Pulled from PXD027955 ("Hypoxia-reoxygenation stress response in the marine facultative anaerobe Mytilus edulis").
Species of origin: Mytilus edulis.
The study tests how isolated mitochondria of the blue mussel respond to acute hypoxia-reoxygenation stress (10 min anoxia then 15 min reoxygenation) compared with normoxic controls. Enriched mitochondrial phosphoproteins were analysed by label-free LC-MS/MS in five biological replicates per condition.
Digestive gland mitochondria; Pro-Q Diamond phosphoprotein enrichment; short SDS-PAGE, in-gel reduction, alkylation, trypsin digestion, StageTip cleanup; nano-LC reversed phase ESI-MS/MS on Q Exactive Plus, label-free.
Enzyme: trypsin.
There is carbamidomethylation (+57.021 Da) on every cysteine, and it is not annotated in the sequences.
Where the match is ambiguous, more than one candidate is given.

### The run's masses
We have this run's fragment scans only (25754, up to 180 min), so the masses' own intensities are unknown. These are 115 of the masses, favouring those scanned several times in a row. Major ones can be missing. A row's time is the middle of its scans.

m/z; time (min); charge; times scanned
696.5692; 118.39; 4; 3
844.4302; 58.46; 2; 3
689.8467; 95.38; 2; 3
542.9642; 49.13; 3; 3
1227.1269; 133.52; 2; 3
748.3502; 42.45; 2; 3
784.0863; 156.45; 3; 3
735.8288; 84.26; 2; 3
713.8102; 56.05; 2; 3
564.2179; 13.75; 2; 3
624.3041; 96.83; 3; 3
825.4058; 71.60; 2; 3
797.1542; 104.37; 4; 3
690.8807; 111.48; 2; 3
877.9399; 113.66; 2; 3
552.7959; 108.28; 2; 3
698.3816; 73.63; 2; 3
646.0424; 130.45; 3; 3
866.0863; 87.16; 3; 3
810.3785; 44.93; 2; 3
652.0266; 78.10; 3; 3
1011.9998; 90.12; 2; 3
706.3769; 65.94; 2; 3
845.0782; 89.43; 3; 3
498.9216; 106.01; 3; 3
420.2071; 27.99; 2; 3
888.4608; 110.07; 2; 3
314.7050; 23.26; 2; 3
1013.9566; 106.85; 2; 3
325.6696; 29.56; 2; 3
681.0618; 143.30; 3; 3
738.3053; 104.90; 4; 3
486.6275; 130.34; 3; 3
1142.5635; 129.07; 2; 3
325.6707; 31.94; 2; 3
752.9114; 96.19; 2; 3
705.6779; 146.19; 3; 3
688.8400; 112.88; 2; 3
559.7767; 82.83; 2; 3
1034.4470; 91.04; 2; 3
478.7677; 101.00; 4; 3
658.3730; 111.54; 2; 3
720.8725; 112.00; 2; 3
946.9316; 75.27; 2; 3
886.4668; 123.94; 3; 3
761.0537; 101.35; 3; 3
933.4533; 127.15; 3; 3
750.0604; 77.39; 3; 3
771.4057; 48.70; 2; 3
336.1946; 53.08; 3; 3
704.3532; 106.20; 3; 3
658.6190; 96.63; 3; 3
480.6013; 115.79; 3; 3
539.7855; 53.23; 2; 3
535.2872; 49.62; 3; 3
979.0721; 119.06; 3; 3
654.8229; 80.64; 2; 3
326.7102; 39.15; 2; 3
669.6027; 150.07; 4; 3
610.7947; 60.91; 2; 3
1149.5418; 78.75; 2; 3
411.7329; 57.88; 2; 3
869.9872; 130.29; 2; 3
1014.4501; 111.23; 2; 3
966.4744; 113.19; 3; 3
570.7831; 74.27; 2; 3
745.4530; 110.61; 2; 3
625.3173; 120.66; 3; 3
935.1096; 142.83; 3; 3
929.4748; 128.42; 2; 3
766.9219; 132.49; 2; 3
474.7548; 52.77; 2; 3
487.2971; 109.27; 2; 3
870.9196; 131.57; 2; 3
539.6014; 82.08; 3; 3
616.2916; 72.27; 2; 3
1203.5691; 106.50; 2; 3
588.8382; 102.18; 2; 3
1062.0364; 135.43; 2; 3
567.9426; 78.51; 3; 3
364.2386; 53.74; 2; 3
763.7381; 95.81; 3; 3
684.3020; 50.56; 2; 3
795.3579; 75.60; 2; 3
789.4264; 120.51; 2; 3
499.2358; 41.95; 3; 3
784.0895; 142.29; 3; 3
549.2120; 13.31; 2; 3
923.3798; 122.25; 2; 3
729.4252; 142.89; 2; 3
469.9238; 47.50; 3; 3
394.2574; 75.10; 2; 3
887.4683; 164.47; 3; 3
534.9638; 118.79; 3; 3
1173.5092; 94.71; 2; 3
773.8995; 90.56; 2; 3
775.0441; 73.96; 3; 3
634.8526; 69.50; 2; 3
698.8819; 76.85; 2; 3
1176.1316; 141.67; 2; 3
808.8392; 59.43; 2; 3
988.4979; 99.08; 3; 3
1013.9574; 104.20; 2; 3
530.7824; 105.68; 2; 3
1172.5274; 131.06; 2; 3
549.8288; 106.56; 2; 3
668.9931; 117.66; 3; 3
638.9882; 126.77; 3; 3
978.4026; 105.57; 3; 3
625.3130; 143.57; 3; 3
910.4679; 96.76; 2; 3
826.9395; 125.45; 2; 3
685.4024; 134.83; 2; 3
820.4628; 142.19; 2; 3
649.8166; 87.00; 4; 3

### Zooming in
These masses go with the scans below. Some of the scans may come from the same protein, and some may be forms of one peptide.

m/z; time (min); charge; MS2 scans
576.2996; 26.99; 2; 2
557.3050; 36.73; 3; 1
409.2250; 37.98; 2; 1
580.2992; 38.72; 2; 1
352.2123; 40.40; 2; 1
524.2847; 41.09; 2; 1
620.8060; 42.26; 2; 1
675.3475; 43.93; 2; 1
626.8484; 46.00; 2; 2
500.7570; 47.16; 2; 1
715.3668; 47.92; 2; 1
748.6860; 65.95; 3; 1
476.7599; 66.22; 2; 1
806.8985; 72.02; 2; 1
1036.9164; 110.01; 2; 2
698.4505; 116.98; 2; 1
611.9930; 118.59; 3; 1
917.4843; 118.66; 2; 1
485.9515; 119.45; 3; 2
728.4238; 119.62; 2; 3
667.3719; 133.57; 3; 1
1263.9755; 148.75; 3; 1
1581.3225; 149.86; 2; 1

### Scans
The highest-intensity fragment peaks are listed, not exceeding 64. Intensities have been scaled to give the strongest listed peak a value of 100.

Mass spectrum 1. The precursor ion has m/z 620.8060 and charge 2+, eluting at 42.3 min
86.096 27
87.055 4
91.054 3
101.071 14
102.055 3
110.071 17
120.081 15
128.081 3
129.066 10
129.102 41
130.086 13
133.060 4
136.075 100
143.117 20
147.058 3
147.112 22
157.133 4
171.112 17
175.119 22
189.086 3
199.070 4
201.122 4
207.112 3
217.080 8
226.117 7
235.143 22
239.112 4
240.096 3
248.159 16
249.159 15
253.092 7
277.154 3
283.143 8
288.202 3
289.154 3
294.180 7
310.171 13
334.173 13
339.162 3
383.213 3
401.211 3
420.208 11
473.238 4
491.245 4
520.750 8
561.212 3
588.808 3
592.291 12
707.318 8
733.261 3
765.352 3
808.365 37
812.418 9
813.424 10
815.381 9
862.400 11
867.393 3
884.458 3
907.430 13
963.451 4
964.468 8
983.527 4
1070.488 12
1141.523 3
Peak assignments:
| m/z | ion |
|---|---|
| 147.11 | y1 |
| 248.16 | y2 |
| 420.21 | y4 |
| 491.25 | y5 |
| 592.29 | y6 |
| 707.32 | y7 |
| 808.37 | y8 |
| 907.43 | y9 |
| 1070.49 | y10 |
| 1141.52 | y11 |
| 171.11 | b2 |
| 334.17 | b3 |
| 129.10 | y1-H2O |
| 130.09 | y1-NH3 |
| 473.24 | y5-H2O |
| 143.12 | a2 |
| 101.07 | int AG-CO |
| 129.07 | int AG |
| 189.09 | int TD-CO |
| 199.07 | int TD-H2O |
| 201.12 | int VT |
| 217.08 | int TD |
| 136.08 | immonium Y |
Peptide call: VAYVTDTAGDTK [99%]
Source protein: Coiled-coil domain-containing protein 151 (MEDL_33842, A0A8S3SNQ2)

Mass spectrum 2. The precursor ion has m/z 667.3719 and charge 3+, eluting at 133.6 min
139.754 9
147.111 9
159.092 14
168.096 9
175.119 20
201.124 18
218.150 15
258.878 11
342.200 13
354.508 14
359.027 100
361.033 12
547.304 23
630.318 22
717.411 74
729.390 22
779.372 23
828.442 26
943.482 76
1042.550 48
Peak assignments:
| m/z | ion |
|---|---|
| 147.11 | y1 |
| 218.15 | y2 |
| 547.30 | y5 |
| 717.41 | y7 |
| 159.09 | b3++ |
| 630.32 | b6 |
| 729.39 | b7 |
| 828.44 | b8 |
| 943.48 | b9 |
| 1042.55 | b10 |
| 201.12 | y2-NH3 |
Peptide call: KSTQNAVVDVIQGITDLAK [99%]
Source protein: CCNDBP1 (MEDL_3089, A0A8S3PVD0)

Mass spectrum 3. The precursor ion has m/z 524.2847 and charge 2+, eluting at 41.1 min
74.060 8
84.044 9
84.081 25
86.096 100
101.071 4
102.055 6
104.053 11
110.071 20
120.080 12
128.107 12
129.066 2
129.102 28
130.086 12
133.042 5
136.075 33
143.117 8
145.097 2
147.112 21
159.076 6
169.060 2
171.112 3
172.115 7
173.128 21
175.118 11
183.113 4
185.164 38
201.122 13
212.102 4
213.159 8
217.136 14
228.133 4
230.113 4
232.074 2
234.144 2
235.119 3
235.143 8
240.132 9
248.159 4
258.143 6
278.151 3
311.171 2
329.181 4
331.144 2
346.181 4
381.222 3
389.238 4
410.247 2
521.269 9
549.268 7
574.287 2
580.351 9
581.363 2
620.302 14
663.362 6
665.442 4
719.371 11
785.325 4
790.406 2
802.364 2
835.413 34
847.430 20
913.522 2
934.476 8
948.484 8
Peak assignments:
| m/z | ion |
|---|---|
| 147.11 | y1 |
| 389.24 | y3 |
| 549.27 | y4 |
| 620.30 | y5 |
| 719.37 | y6 |
| 790.41 | y7 |
| 847.43 | y8 |
| 948.48 | y9 |
| 201.12 | b2 |
| 258.14 | b3 |
| 329.18 | b4 |
| 129.10 | y1-H2O |
| 130.09 | y1-NH3 |
| 183.11 | b2-H2O |
| 240.13 | b3-H2O |
| 311.17 | b4-H2O |
| 173.13 | a2 |
| 212.10 | int TGA-H2O |
| 228.13 | int GAV |
| 230.11 | int TGA |
| 331.14 | int VAC |
| 74.06 | immonium T |
| 84.04 | immonium E-H2O |
| 84.08 | immonium K-NH3 |
| 86.10 | immonium L/I |
| 102.06 | immonium E |
| 133.04 | immonium C(cam) |
Peptide call: VTGAVACLEK [90%]
Source protein: NOMO fifth transthyretin-like domain-containing protein (MEDL_7941, A0A8S3QCE9)

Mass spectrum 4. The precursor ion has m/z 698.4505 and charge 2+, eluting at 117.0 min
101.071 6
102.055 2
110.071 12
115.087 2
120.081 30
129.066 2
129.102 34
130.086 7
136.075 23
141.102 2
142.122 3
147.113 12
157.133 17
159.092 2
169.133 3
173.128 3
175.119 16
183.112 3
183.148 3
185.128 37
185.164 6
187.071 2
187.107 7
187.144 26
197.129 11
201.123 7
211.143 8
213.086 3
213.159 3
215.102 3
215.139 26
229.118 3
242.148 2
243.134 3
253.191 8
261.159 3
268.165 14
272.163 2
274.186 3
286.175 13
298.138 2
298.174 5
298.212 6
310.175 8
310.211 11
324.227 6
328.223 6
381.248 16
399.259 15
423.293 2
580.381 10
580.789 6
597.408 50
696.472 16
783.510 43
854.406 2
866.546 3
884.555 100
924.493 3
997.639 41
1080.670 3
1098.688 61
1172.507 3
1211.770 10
Peak assignments:
| m/z | ion |
|---|---|
| 175.12 | y1 |
| 274.19 | y2 |
| 597.41 | y5 |
| 696.47 | y6 |
| 783.51 | y7 |
| 884.56 | y8 |
| 997.64 | y9 |
| 1098.69 | y10 |
| 1211.77 | y11 |
| 185.13 | b2 |
| 298.21 | b3 |
| 399.26 | b4 |
| 580.38 | y5-NH3 |
| 866.55 | y8-H2O |
| 1080.67 | y10-H2O |
| 381.25 | b4-H2O |
| 157.13 | a2 |
| 169.13 | int VP-CO |
| 183.15 | int PL-CO |
| 185.16 | int IV-CO |
| 187.11 | int SV |
| 187.14 | int IT-CO |
| 197.13 | int VP |
| 211.14 | int PL |
| 213.16 | int IV |
| 215.14 | int IT |
| 268.17 | int AIT-H2O |
| 286.18 | int AIT |
| 310.21 | int VPL |
| 324.23 | int PLI |
| 328.22 | int ITL |
| 423.29 | int VPLI |
Peptide call: IAITLTSVPLIVR [99%]
Source protein: Protein FAM210B, mitochondrial (MEDL_67521, A0A8S3VPY5)

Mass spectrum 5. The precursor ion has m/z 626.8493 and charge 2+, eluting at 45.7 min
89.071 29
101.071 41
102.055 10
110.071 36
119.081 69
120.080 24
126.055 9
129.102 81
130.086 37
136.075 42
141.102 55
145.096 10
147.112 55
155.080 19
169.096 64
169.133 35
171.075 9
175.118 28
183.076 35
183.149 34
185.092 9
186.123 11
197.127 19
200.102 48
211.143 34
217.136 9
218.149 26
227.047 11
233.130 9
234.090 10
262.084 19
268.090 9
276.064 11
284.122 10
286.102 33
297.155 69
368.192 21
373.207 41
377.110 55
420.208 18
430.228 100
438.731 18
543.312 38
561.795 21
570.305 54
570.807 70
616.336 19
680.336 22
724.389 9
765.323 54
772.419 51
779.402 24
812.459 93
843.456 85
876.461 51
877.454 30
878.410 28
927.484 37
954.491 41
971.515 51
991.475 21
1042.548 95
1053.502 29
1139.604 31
Peak assignments:
| m/z | ion |
|---|---|
| 147.11 | y1 |
| 373.21 | y3 |
| 430.23 | y4 |
| 543.31 | y5 |
| 772.42 | y7 |
| 843.46 | y8 |
| 971.52 | y9 |
| 1042.55 | y10 |
| 1139.60 | y11 |
| 570.31 | y11++ |
| 211.14 | b2 |
| 129.10 | y1-H2O |
| 130.09 | y1-NH3 |
| 954.49 | y9-NH3 |
| 561.80 | y11-NH3++ |
| 183.15 | a2 |
| 284.12 | int GPE |
| 297.16 | int PAQ |
| 368.19 | int PAQA |
| 101.07 | immonium Q |
| 102.06 | immonium E |
| 570.81 | y11++ M+1 |
Peptide call: IPAQATQLGPEK [99%]
Source protein: 60S acidic ribosomal protein P0 (MEDL_26391, A0A8S3RZZ6)

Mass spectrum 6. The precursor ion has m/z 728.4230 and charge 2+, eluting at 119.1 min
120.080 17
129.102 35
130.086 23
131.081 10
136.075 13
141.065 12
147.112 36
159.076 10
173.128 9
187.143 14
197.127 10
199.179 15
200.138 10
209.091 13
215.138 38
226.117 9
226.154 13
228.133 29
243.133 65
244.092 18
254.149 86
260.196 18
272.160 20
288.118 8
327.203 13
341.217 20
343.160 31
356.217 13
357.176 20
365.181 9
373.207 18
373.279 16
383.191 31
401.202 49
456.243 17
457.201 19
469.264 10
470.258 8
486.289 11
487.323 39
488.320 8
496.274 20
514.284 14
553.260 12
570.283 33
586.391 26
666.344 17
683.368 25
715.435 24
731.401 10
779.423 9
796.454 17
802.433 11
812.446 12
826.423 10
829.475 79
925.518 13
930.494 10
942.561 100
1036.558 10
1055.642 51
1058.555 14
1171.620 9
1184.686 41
Peak assignments:
| m/z | ion |
|---|---|
| 147.11 | y1 |
| 260.20 | y2 |
| 373.28 | y3 |
| 487.32 | y4 |
| 586.39 | y5 |
| 715.44 | y6 |
| 829.48 | y7 |
| 942.56 | y8 |
| 1055.64 | y9 |
| 1184.69 | y10 |
| 159.08 | b2 |
| 272.16 | b3 |
| 401.20 | b4 |
| 514.28 | b5 |
| 129.10 | y1-H2O |
| 130.09 | y1-NH3 |
| 812.45 | y7-NH3 |
| 141.07 | b2-H2O |
| 254.15 | b3-H2O |
| 383.19 | b4-H2O |
| 496.27 | b5-H2O |
| 131.08 | a2 |
| 373.21 | a4 |
| 486.29 | a5 |
| 187.14 | int TI-CO |
| 197.13 | int TI-H2O |
| 200.14 | int LN-CO |
| 215.14 | int TI |
| 228.13 | int LN |
| 243.13 | int IE |
| 244.09 | int NE |
| 327.20 | int VNL |
| 341.22 | int ILN |
| 343.16 | int NEV |
| 356.22 | int IEI |
| 357.18 | int LNE |
| 456.24 | int LNEV |
| 457.20 | int NEVN |
| 470.26 | int EILN |
Peptide call: GTIEILNEVNLIK [99%]
Source protein: 60S acidic ribosomal protein P0 (MEDL_26391, A0A8S3RZZ6)

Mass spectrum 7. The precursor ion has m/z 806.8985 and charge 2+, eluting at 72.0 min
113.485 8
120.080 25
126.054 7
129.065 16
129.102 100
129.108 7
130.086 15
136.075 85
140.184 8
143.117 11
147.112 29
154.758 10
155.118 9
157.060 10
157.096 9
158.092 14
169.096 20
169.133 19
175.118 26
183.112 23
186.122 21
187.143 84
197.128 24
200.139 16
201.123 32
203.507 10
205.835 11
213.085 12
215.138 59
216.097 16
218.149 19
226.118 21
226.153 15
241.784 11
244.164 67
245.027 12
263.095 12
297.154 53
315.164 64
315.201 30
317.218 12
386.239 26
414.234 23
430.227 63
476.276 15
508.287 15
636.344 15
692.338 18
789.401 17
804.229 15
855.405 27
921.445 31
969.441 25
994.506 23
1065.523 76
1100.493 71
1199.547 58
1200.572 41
Peak assignments:
| m/z | ion |
|---|---|
| 147.11 | y1 |
| 476.28 | y4 |
| 692.34 | y6 |
| 855.41 | y7 |
| 969.44 | y8 |
| 1100.49 | y9 |
| 1199.55 | y10 |
| 201.12 | b2 |
| 315.16 | b3 |
| 414.23 | b4 |
| 921.45 | b8 |
| 129.10 | y1-H2O |
| 130.09 | y1-NH3 |
| 183.11 | b2-H2O |
| 297.15 | b3-H2O |
| 386.24 | a4 |
| 136.08 | immonium Y |
Peptide call: VTNVVMNYSEVETK [99%]
Source protein: Epsin-1,ENTH domain-containing protein C794.11c,Epsin,ENTH domain-containing protein 1,Epsin-2,Epsin-3,Clathrin interactor 1 (MEDL_34640, A0A8S3SKC7)

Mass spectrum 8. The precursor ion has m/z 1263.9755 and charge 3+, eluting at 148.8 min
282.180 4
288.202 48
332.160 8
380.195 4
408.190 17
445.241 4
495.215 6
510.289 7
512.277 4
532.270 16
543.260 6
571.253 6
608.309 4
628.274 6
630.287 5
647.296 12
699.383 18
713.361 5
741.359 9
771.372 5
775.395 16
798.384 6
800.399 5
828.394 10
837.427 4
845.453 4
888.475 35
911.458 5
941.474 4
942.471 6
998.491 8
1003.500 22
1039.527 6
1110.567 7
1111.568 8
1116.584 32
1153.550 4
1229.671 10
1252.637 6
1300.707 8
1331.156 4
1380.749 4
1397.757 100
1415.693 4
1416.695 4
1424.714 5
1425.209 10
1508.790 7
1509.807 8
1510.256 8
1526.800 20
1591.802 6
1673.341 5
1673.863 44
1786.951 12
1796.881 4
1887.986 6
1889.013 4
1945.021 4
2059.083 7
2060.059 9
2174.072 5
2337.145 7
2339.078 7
Peak assignments:
| m/z | ion |
|---|---|
| 288.20 | y2 |
| 532.27 | y4 |
| 647.30 | y5 |
| 775.40 | y6 |
| 888.48 | y7 |
| 1003.50 | y8 |
| 1116.58 | y9 |
| 1229.67 | y10 |
| 1300.71 | y11 |
| 1397.76 | y12 |
| 699.38 | y12++ |
| 1526.80 | y13 |
| 1673.86 | y14 |
| 837.43 | y14++ |
| 1786.95 | y15 |
| 1887.99 | y16 |
| 1945.02 | y17 |
| 2059.08 | y18 |
| 2174.07 | y19 |
| 2337.15 | y20 |
| 1425.21 | y25++ |
| 1510.26 | y27++ |
| 1591.80 | y28++ |
| 1673.34 | y29++ |
| 445.24 | b4 |
| 608.31 | b5 |
| 771.37 | b6 |
| 828.39 | b7 |
| 941.47 | b8 |
| 998.49 | b9 |
| 1111.57 | b10 |
| 1380.75 | y12-NH3 |
| 1508.79 | y13-H2O |
| 1331.16 | y23-H2O++ |
| 1416.70 | y25-NH3++ |
| 800.40 | a7 |
| 282.18 | int PAI |
| 332.16 | int SPF |
| 408.19 | int PFY |
| 510.29 | int PAILD |
| 571.25 | int PFYY |
| 628.27 | int PFYYG |
| 741.36 | int PFYYGL |
Peptide call: ISPFYYGLGIQN[+0.9840]VYDNGTIFEPAILDIKDEDLR [55%]; else ISPFYYGLGIQNVYDN[+0.9840]GTIFEPAILDIKDEDLR [20%]; else ISPFYYGLGIQ[+0.9840]NVYDNGTIFEPAILDIKDEDLR [15%]; else ISPFYYGLGIQNVYDNGTIFEPAILDIKDEDLR as its M+1 isotope [5%]
Source protein: 60S acidic ribosomal protein P0 (MEDL_26391, A0A8S3RZZ6)

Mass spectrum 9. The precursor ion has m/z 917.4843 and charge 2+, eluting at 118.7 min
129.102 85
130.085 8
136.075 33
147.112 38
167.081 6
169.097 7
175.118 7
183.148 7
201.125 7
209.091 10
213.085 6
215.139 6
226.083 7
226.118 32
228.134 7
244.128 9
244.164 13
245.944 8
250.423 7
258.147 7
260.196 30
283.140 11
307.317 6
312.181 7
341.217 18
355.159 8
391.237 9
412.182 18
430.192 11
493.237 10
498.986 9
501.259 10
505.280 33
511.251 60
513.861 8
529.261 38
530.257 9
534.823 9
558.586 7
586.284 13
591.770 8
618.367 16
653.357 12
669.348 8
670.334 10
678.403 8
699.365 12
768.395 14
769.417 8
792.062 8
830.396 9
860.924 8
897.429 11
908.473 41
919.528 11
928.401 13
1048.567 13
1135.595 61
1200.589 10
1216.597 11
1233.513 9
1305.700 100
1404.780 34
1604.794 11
Peak assignments:
| m/z | ion |
|---|---|
| 147.11 | y1 |
| 260.20 | y2 |
| 391.24 | y3 |
| 505.28 | y4 |
| 618.37 | y5 |
| 919.53 | y8 |
| 1048.57 | y9 |
| 1135.60 | y10 |
| 1305.70 | y12 |
| 653.36 | y12++ |
| 1404.78 | y13 |
| 430.19 | b4 |
| 529.26 | b5 |
| 586.28 | b6 |
| 699.37 | b7 |
| 1216.60 | b12 |
| 129.10 | y1-H2O |
| 130.09 | y1-NH3 |
| 412.18 | b4-H2O |
| 511.25 | b5-H2O |
| 768.40 | b8-H2O |
| 897.43 | b9-H2O |
| 908.47 | precursor-H2O++ |
| 201.13 | int LS |
| 215.14 | int TL |
| 228.13 | int LN |
| 244.13 | int DK |
| 341.22 | int LLN |
Peptide call: EGDKVGLSESTLLNMLK [99%]
Source protein: 60S acidic ribosomal protein P0 (MEDL_26391, A0A8S3RZZ6)

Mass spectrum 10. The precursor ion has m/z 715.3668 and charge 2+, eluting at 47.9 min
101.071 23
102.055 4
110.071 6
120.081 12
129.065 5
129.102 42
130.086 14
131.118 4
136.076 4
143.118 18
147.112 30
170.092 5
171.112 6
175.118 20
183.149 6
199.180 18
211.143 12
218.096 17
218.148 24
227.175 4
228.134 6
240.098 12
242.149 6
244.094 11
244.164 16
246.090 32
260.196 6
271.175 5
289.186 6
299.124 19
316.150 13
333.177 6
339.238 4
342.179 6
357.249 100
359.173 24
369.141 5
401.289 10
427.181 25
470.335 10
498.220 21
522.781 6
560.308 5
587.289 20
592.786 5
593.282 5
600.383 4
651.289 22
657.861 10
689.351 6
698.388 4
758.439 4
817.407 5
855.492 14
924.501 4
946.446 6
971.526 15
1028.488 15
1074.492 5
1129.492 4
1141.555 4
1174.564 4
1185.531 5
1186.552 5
Peak assignments:
| m/z | ion |
|---|---|
| 147.11 | y1 |
| 218.15 | y2 |
| 333.18 | y3 |
| 560.31 | y5 |
| 689.35 | y6 |
| 817.41 | y7 |
| 946.45 | y8 |
| 1074.49 | y9 |
| 227.18 | b2 |
| 129.10 | y1-H2O |
| 130.09 | y1-NH3 |
| 316.15 | y3-NH3 |
| 1185.53 | y10-NH3 |
| 592.79 | y10-H2O++ |
| 593.28 | y10-NH3++ |
| 199.18 | a2 |
| 101.07 | immonium Q |
| 102.06 | immonium E |
Peptide call: ILQQEQENLDAK as its M+1 isotope [95%]; else ILQ[+0.9840]QEQENLDAK [5%]
A deamidated peptide is hard to tell from a heavier isotope of the unmodified one.
Source protein: Coiled-coil domain-containing protein 151 (MEDL_33842, A0A8S3SNQ2)

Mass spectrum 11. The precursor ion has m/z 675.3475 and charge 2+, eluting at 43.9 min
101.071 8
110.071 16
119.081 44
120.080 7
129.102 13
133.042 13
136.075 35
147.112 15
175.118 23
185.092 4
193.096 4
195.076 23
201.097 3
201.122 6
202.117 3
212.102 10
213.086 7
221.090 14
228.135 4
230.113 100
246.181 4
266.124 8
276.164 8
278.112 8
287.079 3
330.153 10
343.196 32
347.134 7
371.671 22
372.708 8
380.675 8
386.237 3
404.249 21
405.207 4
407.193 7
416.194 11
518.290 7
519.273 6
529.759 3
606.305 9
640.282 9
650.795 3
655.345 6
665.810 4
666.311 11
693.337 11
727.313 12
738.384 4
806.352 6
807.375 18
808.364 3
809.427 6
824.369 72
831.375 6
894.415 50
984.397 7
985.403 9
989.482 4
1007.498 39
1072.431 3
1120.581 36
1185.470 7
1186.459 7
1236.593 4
Peak assignments:
| m/z | ion |
|---|---|
| 147.11 | y1 |
| 246.18 | y2 |
| 404.25 | y4 |
| 519.27 | y5 |
| 606.31 | y6 |
| 693.34 | y7 |
| 807.38 | y8 |
| 894.42 | y9 |
| 1007.50 | y10 |
| 1120.58 | y11 |
| 230.11 | b2 |
| 343.20 | b3 |
| 129.10 | y1-H2O |
| 386.24 | y4-H2O |
| 989.48 | y10-H2O |
| 212.10 | b2-H2O |
| 213.09 | b2-NH3 |
| 202.12 | a2 |
| 201.12 | int LS |
| 101.07 | immonium Q |
Peptide call: TQLLSNSSDGTVK [99%]
Source protein: STRN1_3_4 (MEDL_62921, A0A8S3VCC2)

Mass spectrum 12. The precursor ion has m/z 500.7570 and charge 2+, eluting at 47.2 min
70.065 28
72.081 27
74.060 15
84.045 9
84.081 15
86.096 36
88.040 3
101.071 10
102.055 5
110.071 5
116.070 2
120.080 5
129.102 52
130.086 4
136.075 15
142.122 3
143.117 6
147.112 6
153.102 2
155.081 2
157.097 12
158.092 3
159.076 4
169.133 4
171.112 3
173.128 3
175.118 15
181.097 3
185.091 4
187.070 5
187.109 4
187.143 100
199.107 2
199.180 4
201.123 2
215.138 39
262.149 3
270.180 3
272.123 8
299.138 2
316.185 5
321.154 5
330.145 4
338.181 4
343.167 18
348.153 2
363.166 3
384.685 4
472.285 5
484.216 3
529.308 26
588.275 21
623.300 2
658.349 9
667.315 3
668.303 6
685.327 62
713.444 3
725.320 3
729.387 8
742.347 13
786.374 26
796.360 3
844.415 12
Peak assignments:
| m/z | ion |
|---|---|
| 175.12 | y1 |
| 262.15 | y2 |
| 472.29 | y4 |
| 529.31 | y5 |
| 658.35 | y6 |
| 729.39 | y7 |
| 844.42 | y8 |
| 157.10 | b2 |
| 272.12 | b3 |
| 158.09 | y1-NH3 |
| 129.10 | a2 |
| 70.07 | immonium P |
| 72.08 | immonium V |
| 84.05 | immonium E-H2O |
| 86.10 | immonium L/I |
| 88.04 | immonium D |
| 102.06 | immonium E |
Peptide call: GVDAEGPLSR [98%]
Source protein: ADAM10 (MEDL_12928, A0A8S3QN57)
Probably co-isolated: TLTPSYYR, charge 2, m/z 500.76; its peaks: b2 215.14, b3 316.19, y2 338.18, y4 588.28, y5 685.33, y6 786.37

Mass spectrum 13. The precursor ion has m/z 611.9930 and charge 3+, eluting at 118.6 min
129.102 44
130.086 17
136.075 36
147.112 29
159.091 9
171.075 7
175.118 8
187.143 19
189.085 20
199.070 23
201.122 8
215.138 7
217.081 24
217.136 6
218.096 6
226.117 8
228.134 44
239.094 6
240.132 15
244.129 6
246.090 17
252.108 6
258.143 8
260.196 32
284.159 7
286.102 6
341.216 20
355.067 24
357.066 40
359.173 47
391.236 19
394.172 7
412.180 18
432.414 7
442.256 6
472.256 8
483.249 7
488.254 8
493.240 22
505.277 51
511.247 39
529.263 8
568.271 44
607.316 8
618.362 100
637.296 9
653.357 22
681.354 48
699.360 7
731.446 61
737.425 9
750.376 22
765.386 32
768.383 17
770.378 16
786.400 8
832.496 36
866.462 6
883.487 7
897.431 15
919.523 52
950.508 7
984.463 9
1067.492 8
Same neutral mass as scan 9, in a different charge state and at about the same time. Shared peaks include scan 9's b7, y1, y2, y3, y4, y5, y8 and y12++.
Peak assignments:
| m/z | ion |
|---|---|
| 147.11 | y1 |
| 260.20 | y2 |
| 391.24 | y3 |
| 505.28 | y4 |
| 618.36 | y5 |
| 731.45 | y6 |
| 832.50 | y7 |
| 919.52 | y8 |
| 653.36 | y12++ |
| 529.26 | b5 |
| 699.36 | b7 |
| 786.40 | b8 |
| 129.10 | y1-H2O |
| 130.09 | y1-NH3 |
| 488.25 | y4-NH3 |
| 412.18 | b4-H2O |
| 511.25 | b5-H2O |
| 568.27 | b6-H2O |
| 681.35 | b7-H2O |
| 768.38 | b8-H2O |
| 897.43 | b9-H2O |
| 984.46 | b10-H2O |
| 171.08 | int ST-H2O |
| 187.14 | int TL-CO |
| 189.09 | int ST |
| 199.07 | int SE-H2O |
| 201.12 | int LS |
| 215.14 | int TL |
| 217.08 | int SE |
| 218.10 | int NM-CO |
| 228.13 | int LN |
| 240.13 | int GLS-H2O |
| 244.13 | int DK |
| 246.09 | int NM |
| 258.14 | int GLS |
| 341.22 | int LLN |
| 359.17 | int LNM |
| 472.26 | int LLNM |
Peptide call: EGDKVGLSESTLLNMLK [99%]
Source protein: 60S acidic ribosomal protein P0 (MEDL_26391, A0A8S3RZZ6)

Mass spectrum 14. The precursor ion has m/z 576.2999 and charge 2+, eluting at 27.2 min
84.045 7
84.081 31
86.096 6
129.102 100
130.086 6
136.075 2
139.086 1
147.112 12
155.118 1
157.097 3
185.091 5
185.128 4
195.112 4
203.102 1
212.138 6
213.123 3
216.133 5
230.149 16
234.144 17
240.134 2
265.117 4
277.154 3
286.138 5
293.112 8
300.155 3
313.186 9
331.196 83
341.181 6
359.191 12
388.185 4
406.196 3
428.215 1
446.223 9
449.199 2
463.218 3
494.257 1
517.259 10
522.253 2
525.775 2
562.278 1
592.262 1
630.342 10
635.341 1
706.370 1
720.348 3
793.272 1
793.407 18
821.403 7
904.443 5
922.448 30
Peak assignments:
| m/z | ion |
|---|---|
| 147.11 | y1 |
| 234.14 | y2 |
| 331.20 | y3 |
| 446.22 | y4 |
| 517.26 | y5 |
| 630.34 | y6 |
| 793.41 | y7 |
| 922.45 | y8 |
| 525.78 | y9++ |
| 230.15 | b2 |
| 359.19 | b3 |
| 522.25 | b4 |
| 635.34 | b5 |
| 706.37 | b6 |
| 821.40 | b7 |
| 129.10 | y1-H2O |
| 130.09 | y1-NH3 |
| 216.13 | y2-H2O |
| 313.19 | y3-H2O |
| 428.22 | y4-H2O |
| 904.44 | y8-H2O |
| 212.14 | b2-H2O |
| 213.12 | b2-NH3 |
| 341.18 | b3-H2O |
| 494.26 | a4 |
| 157.10 | int PS-CO |
| 185.09 | int PS |
| 185.13 | int LA |
| 265.12 | int EY-CO |
| 277.15 | int YL |
| 293.11 | int EY |
| 300.16 | int LAD |
| 388.19 | int EYL-H2O |
| 406.20 | int EYL |
| 463.22 | int YLAD |
| 84.05 | immonium E-H2O |
| 84.08 | immonium K-NH3 |
| 86.10 | immonium L/I |
| 136.08 | immonium Y |
Peptide call: TKEYLADPSK [99%]
Source protein: 60S acidic ribosomal protein P0 (MEDL_26391, A0A8S3RZZ6)

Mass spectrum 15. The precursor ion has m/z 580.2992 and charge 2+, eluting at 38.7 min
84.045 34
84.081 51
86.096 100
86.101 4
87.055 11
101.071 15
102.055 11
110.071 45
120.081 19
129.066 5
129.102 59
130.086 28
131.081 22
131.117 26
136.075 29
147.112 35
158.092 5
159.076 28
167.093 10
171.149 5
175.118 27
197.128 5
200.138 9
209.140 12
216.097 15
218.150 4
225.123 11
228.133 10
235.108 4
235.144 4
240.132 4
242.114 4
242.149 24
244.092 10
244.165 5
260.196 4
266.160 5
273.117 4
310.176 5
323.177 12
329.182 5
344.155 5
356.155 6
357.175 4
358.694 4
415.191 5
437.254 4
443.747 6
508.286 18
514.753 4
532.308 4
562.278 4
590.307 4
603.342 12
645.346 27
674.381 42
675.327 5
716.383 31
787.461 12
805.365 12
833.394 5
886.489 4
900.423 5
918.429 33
Peak assignments:
| m/z | ion |
|---|---|
| 175.12 | y1 |
| 437.25 | y3 |
| 508.29 | y4 |
| 645.35 | y5 |
| 323.18 | y5++ |
| 716.38 | y6 |
| 358.69 | y6++ |
| 886.49 | y8 |
| 443.75 | y8++ |
| 159.08 | b2 |
| 158.09 | y1-NH3 |
| 131.08 | a2 |
| 242.15 | int GLA |
| 357.18 | int DGLA |
| 86.10 | immonium L/I |
| 110.07 | immonium H |
| 136.08 | immonium Y |
Peptide call: TGDGLAHAYVR [99%]
Source protein: Leucine-rich repeat-containing protein 23 (MEDL_4907, A0A8S3PZ95)

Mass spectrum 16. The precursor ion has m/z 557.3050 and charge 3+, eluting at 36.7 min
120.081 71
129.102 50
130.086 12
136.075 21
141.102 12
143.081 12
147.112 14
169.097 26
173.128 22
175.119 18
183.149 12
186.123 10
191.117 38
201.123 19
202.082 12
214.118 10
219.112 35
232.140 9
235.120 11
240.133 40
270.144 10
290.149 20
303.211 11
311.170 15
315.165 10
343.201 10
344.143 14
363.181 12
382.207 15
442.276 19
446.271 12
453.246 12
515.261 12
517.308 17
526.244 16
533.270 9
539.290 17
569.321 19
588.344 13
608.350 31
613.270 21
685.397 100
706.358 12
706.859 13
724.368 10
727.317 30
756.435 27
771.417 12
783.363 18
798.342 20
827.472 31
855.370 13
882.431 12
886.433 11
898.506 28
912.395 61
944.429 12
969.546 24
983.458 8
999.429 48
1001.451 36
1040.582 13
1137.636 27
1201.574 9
Peak assignments:
| m/z | ion |
|---|---|
| 147.11 | y1 |
| 446.27 | y5 |
| 517.31 | y6 |
| 588.34 | y7 |
| 685.40 | y8 |
| 343.20 | y8++ |
| 756.44 | y9 |
| 827.47 | y10 |
| 898.51 | y11 |
| 969.55 | y12 |
| 1040.58 | y13 |
| 1137.64 | y14 |
| 569.32 | y14++ |
| 219.11 | b2 |
| 290.15 | b3 |
| 533.27 | b6 |
| 129.10 | y1-H2O |
| 130.09 | y1-NH3 |
| 515.26 | b6-H2O |
| 191.12 | a2 |
| 214.12 | int AAA |
| 240.13 | int PAA |
| 270.14 | int ATP |
| 311.17 | int PAAA |
| 315.17 | int AAAT |
| 382.21 | int PAAAA |
| 453.25 | int PAAAAA |
| 120.08 | immonium F |
Peptide call: FAAAATPAAAAAPAAGGGKK [99%]
Source protein: 60S acidic ribosomal protein P0 (MEDL_26391, A0A8S3RZZ6)

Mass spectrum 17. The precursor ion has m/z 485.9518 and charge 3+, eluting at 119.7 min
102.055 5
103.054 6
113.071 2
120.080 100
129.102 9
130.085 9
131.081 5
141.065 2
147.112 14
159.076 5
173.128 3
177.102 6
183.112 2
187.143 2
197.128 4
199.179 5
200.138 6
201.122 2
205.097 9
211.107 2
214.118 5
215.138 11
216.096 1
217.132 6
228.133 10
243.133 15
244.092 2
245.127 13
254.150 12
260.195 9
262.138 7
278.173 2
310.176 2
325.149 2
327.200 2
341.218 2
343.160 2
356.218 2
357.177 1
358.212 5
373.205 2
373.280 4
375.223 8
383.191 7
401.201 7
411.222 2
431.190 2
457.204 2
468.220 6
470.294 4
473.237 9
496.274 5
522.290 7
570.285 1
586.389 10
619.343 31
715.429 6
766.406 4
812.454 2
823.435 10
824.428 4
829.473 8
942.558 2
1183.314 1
Same neutral mass as scan 6, in a different charge state. Shared peaks include that scan's b4, y1, y2, y3, y5, y6, y7 and y8.
Peak assignments:
| m/z | ion |
|---|---|
| 147.11 | y1 |
| 260.20 | y2 |
| 373.28 | y3 |
| 187.14 | y3++ |
| 586.39 | y5 |
| 715.43 | y6 |
| 829.47 | y7 |
| 942.56 | y8 |
| 159.08 | b2 |
| 401.20 | b4 |
| 129.10 | y1-H2O |
| 130.09 | y1-NH3 |
| 470.29 | y4-NH3 |
| 812.45 | y7-NH3 |
| 141.07 | b2-H2O |
| 254.15 | b3-H2O |
| 383.19 | b4-H2O |
| 496.27 | b5-H2O |
| 131.08 | a2 |
| 373.21 | a4 |
| 325.15 | int NEV-H2O |
| 327.20 | int VNL |
| 341.22 | int ILN |
| 343.16 | int NEV |
| 356.22 | int IEI |
| 357.18 | int LNE |
| 457.20 | int NEVN |
| 102.06 | immonium E |
Peptide call: GTIEILNEVNLIK [99%]
Source protein: 60S acidic ribosomal protein P0 (MEDL_26391, A0A8S3RZZ6)
Probably co-isolated: FGFPFLDK, charge 2, m/z 485.75; its peaks: b2 205.10, y2 262.14, y3 375.22, y4 522.29, y5 619.34, y6 766.41, y7 823.44

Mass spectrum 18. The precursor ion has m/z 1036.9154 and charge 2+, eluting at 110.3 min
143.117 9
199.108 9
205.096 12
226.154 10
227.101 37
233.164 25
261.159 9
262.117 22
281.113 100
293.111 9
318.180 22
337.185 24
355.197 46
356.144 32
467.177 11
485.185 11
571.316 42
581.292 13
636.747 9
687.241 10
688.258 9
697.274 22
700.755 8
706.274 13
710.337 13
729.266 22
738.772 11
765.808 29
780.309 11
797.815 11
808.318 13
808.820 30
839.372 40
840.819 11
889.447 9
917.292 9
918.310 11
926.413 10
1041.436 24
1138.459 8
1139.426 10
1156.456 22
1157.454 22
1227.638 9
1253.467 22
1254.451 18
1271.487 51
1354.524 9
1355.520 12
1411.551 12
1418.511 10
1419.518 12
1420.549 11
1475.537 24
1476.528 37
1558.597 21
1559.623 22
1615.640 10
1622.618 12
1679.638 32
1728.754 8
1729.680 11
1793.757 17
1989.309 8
Peak assignments:
| m/z | ion |
|---|---|
| 281.11 | y2 |
| 226.15 | b2 |
| 355.20 | b3 |
| 581.29 | b5 |
| 710.34 | b6 |
| 839.37 | b7 |
| 926.41 | b8 |
| 1041.44 | b9 |
| 1156.46 | b10 |
| 1271.49 | b11 |
| 1418.51 | b12 |
| 1475.54 | b13 |
| 1622.62 | b14 |
| 1679.64 | b15 |
| 337.19 | b3-H2O |
| 1138.46 | b10-H2O |
| 1139.43 | b10-NH3 |
| 1253.47 | b11-H2O |
| 1254.45 | b11-NH3 |
| 1354.52 | b12-CH4SO |
| 700.76 | b12-H2O++ |
| 1411.55 | b13-CH4SO |
| 729.27 | b13-H2O++ |
| 1615.64 | b15-CH4SO |
| 199.11 | int PE-CO |
| 205.10 | int GF |
| 227.10 | int PE |
| 233.16 | int LF-CO |
| 261.16 | int LF |
| 262.12 | int GFG |
| 318.18 | int FGL |
| 356.14 | int EPE |
| 485.19 | int EPEE |
| 687.24 | int PEEESD |
| 1157.45 | b10 M+1 |
| 1355.52 | b12-CH4SO M+1 |
| 1419.52 | b12 M+1 |
| 1476.53 | b13 M+1 |
Peptide call: KPEPEEESDDDM[+15.9949]GFGLFD [99%]
Source protein: 60S acidic ribosomal protein P0 (MEDL_26391, A0A8S3RZZ6)

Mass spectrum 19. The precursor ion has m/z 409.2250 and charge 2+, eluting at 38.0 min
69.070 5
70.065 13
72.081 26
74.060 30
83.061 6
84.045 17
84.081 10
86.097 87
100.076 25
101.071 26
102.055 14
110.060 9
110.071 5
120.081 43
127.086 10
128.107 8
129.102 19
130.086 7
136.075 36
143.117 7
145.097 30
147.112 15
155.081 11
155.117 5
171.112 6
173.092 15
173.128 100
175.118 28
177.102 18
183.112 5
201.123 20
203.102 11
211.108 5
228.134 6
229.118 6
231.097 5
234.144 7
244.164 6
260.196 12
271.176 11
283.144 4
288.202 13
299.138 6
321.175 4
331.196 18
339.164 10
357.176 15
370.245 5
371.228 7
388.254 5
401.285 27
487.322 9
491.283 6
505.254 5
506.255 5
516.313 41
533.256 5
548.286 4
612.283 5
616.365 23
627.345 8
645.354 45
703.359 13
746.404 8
Peak assignments:
| m/z | ion |
|---|---|
| 175.12 | y1 |
| 288.20 | y2 |
| 401.29 | y3 |
| 516.31 | y4 |
| 645.35 | y5 |
| 746.40 | y6 |
| 173.09 | b2 |
| 271.18 | y2-NH3 |
| 627.35 | y5-H2O |
| 155.08 | b2-H2O |
| 145.10 | a2 |
| 74.06 | immonium T |
| 84.05 | immonium E-H2O |
| 86.10 | immonium L/I |
| 102.06 | immonium E |
Peptide call: ATEDIIR [99%]
Source protein: PRCP (MEDL_65794, A0A8S3VDQ9)

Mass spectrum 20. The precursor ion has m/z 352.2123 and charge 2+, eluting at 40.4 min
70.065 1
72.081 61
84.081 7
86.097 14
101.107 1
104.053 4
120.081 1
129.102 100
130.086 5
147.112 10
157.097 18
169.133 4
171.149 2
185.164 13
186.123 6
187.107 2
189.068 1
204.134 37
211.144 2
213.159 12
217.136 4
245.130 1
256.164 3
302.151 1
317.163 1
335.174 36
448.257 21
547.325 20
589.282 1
Peak assignments:
| m/z | ion |
|---|---|
| 147.11 | y1 |
| 204.13 | y2 |
| 335.17 | y3 |
| 448.26 | y4 |
| 547.33 | y5 |
| 157.10 | b2 |
| 256.16 | b3 |
| 130.09 | y1-NH3 |
| 186.12 | y2-H2O |
| 187.11 | y2-NH3 |
| 317.16 | y3-H2O |
| 129.10 | a2 |
| 185.16 | int VL-CO |
| 189.07 | int MG |
| 213.16 | int VL |
| 217.14 | int LM-CO |
| 245.13 | int LM |
| 302.15 | int LMG |
| 72.08 | immonium V |
| 84.08 | immonium K-NH3 |
| 86.10 | immonium L/I |
| 101.11 | immonium K |
| 104.05 | immonium M |
Peptide call: GVVLMGK [99%]
Source protein: 60S acidic ribosomal protein P0 (MEDL_26391, A0A8S3RZZ6)

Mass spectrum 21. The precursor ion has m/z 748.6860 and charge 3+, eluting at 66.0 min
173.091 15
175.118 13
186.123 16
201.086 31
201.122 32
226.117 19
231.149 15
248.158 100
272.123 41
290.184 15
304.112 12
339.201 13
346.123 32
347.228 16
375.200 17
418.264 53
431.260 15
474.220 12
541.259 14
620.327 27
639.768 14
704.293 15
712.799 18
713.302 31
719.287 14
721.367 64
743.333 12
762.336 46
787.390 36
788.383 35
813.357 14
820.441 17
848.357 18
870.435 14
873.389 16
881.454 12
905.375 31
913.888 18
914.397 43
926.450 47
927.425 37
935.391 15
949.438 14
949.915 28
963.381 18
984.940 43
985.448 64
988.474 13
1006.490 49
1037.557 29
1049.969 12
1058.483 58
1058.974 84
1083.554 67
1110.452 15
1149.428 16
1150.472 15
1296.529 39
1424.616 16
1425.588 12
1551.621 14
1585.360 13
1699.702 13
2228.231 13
Peak assignments: none
Peptide call: no confident match

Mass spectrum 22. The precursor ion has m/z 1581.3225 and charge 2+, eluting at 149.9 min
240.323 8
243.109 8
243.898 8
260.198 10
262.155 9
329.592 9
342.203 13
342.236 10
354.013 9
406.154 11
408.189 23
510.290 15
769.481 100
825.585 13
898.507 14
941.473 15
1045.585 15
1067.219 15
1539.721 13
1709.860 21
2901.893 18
Peak assignments:
| m/z | ion |
|---|---|
| 260.20 | y2 |
| 769.48 | y7 |
| 898.51 | y8 |
| 1045.59 | y9 |
| 1709.86 | y15 |
| 941.47 | b8 |
| 243.11 | int QN |
| 342.20 | int ILD |
| 408.19 | int PFY |
| 510.29 | int PAILD |
Peptide call: ISPFYYGLGIQNVYDN[+0.9840]GTIFEPAILDIK [45%]; else ISPFYYGLGIQNVYDNGTIFEPAILDIK as its M+1 isotope [10%]
A deamidated peptide is hard to tell from a heavier isotope of the unmodified one.
Source protein: 60S acidic ribosomal protein P0 (MEDL_26391, A0A8S3RZZ6), if the peptide is right

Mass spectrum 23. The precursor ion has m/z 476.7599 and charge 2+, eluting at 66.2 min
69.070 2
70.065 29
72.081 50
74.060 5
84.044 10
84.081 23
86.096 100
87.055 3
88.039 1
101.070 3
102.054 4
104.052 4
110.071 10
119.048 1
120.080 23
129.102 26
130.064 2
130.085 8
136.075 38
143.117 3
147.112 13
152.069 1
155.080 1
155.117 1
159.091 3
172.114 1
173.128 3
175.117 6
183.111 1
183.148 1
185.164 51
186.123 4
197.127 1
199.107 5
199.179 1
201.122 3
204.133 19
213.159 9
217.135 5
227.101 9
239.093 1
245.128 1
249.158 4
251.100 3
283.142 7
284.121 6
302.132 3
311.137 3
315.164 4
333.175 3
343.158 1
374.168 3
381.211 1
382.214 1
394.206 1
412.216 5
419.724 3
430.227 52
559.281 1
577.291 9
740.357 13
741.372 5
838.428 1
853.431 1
Peak assignments:
| m/z | ion |
|---|---|
| 147.11 | y1 |
| 204.13 | y2 |
| 333.18 | y3 |
| 430.23 | y4 |
| 577.29 | y5 |
| 740.36 | y6 |
| 213.16 | b2 |
| 129.10 | y1-H2O |
| 130.09 | y1-NH3 |
| 186.12 | y2-H2O |
| 315.16 | y3-H2O |
| 412.22 | y4-H2O |
| 559.28 | y5-H2O |
| 185.16 | a2 |
| 199.11 | int PE-CO |
| 227.10 | int PE |
| 245.13 | int FP |
| 283.14 | int YF-CO |
| 284.12 | int PEG |
| 311.14 | int YF |
| 374.17 | int FPE |
| 70.07 | immonium P |
| 72.08 | immonium V |
| 84.04 | immonium E-H2O |
| 84.08 | immonium K-NH3 |
| 86.10 | immonium L/I |
| 102.05 | immonium E |
| 120.08 | immonium F |
| 136.08 | immonium Y |
Peptide call: VIYFPEGK [99%]
Source protein: NOMO fifth transthyretin-like domain-containing protein (MEDL_7941, A0A8S3QCE9)

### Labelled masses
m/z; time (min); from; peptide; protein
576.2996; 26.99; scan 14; TKEYLADPSK; 60S acidic ribosomal protein P0 (A0A8S3RZZ6)
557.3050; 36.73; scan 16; FAAAATPAAAAAPAAGGGKK; 60S acidic ribosomal protein P0 (A0A8S3RZZ6)
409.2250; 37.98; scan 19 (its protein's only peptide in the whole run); ATEDIIR; PRCP (A0A8S3VDQ9) (rests on one peptide)
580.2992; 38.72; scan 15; TGDGLAHAYVR; Leucine-rich repeat-containing protein 23 (A0A8S3PZ95)
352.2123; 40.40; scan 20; GVVLMGK; 60S acidic ribosomal protein P0 (A0A8S3RZZ6)
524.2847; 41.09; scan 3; VTGAVACLEK; NOMO fifth transthyretin-like domain-containing protein (A0A8S3QCE9)
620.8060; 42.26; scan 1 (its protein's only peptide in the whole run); VAYVTDTAGDTK; Coiled-coil domain-containing protein 151 (A0A8S3SNQ2) (rests on one peptide)
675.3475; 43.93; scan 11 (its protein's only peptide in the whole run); TQLLSNSSDGTVK; STRN1_3_4 (A0A8S3VCC2) (rests on one peptide)
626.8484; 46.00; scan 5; IPAQATQLGPEK; 60S acidic ribosomal protein P0 (A0A8S3RZZ6)
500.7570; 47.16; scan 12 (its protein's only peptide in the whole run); GVDAEGPLSR; ADAM10 (A0A8S3QN57) (rests on one peptide)
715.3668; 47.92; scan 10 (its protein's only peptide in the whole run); ILQQEQENLDAK as its M+1 isotope; Coiled-coil domain-containing protein 151 (A0A8S3SNQ2) (rests on one peptide)
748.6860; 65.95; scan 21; unassigned; -
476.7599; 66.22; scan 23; VIYFPEGK; NOMO fifth transthyretin-like domain-containing protein (A0A8S3QCE9)
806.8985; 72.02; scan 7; VTNVVMNYSEVETK; Epsin-1,ENTH domain-containing protein C794.11c,Epsin,ENTH domain-containing protein 1,Epsin-2,Epsin-3,Clathrin interactor 1 (A0A8S3SKC7)
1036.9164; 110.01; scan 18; KPEPEEESDDDM[+15.9949]GFGLFD; 60S acidic ribosomal protein P0 (A0A8S3RZZ6)
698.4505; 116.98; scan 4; IAITLTSVPLIVR; Protein FAM210B, mitochondrial (A0A8S3VPY5)
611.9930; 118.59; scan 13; EGDKVGLSESTLLNMLK; 60S acidic ribosomal protein P0 (A0A8S3RZZ6)
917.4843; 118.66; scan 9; EGDKVGLSESTLLNMLK; 60S acidic ribosomal protein P0 (A0A8S3RZZ6)
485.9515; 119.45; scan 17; GTIEILNEVNLIK; 60S acidic ribosomal protein P0 (A0A8S3RZZ6)
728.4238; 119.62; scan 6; GTIEILNEVNLIK; 60S acidic ribosomal protein P0 (A0A8S3RZZ6)
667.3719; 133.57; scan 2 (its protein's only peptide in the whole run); KSTQNAVVDVIQGITDLAK; CCNDBP1 (A0A8S3PVD0) (rests on one peptide)
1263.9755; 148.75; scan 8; ISPFYYGLGIQN[+0.9840]VYDNGTIFEPAILDIKDEDLR (modification uncertain); 60S acidic ribosomal protein P0 (A0A8S3RZZ6)
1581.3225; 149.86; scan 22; ISPFYYGLGIQNVYDN[+0.9840]GTIFEPAILDIK (only a guess); 60S acidic ribosomal protein P0 (A0A8S3RZZ6), if the peptide is right

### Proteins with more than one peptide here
- Scans 1 and 10: 2 peptides of Coiled-coil domain-containing protein 151 (MEDL_33842, A0A8S3SNQ2). These scans cover residues 273-284 and 335-346 of its 544 residues.
- Scans 3 and 23: 2 peptides of NOMO fifth transthyretin-like domain-containing protein (MEDL_7941, A0A8S3QCE9). These scans cover residues 118-125 and 192-201 of its 616 residues.
- Scans 5, 6, 8, 9, 13, 14, 16, 17, 18 and 20: 8 peptides of 60S acidic ribosomal protein P0 (MEDL_26391, A0A8S3RZZ6). These scans cover residues 51-57, 123-134, 150-212, 265-294 and 298-315 of its 315 residues. Scan 22 may belong here too.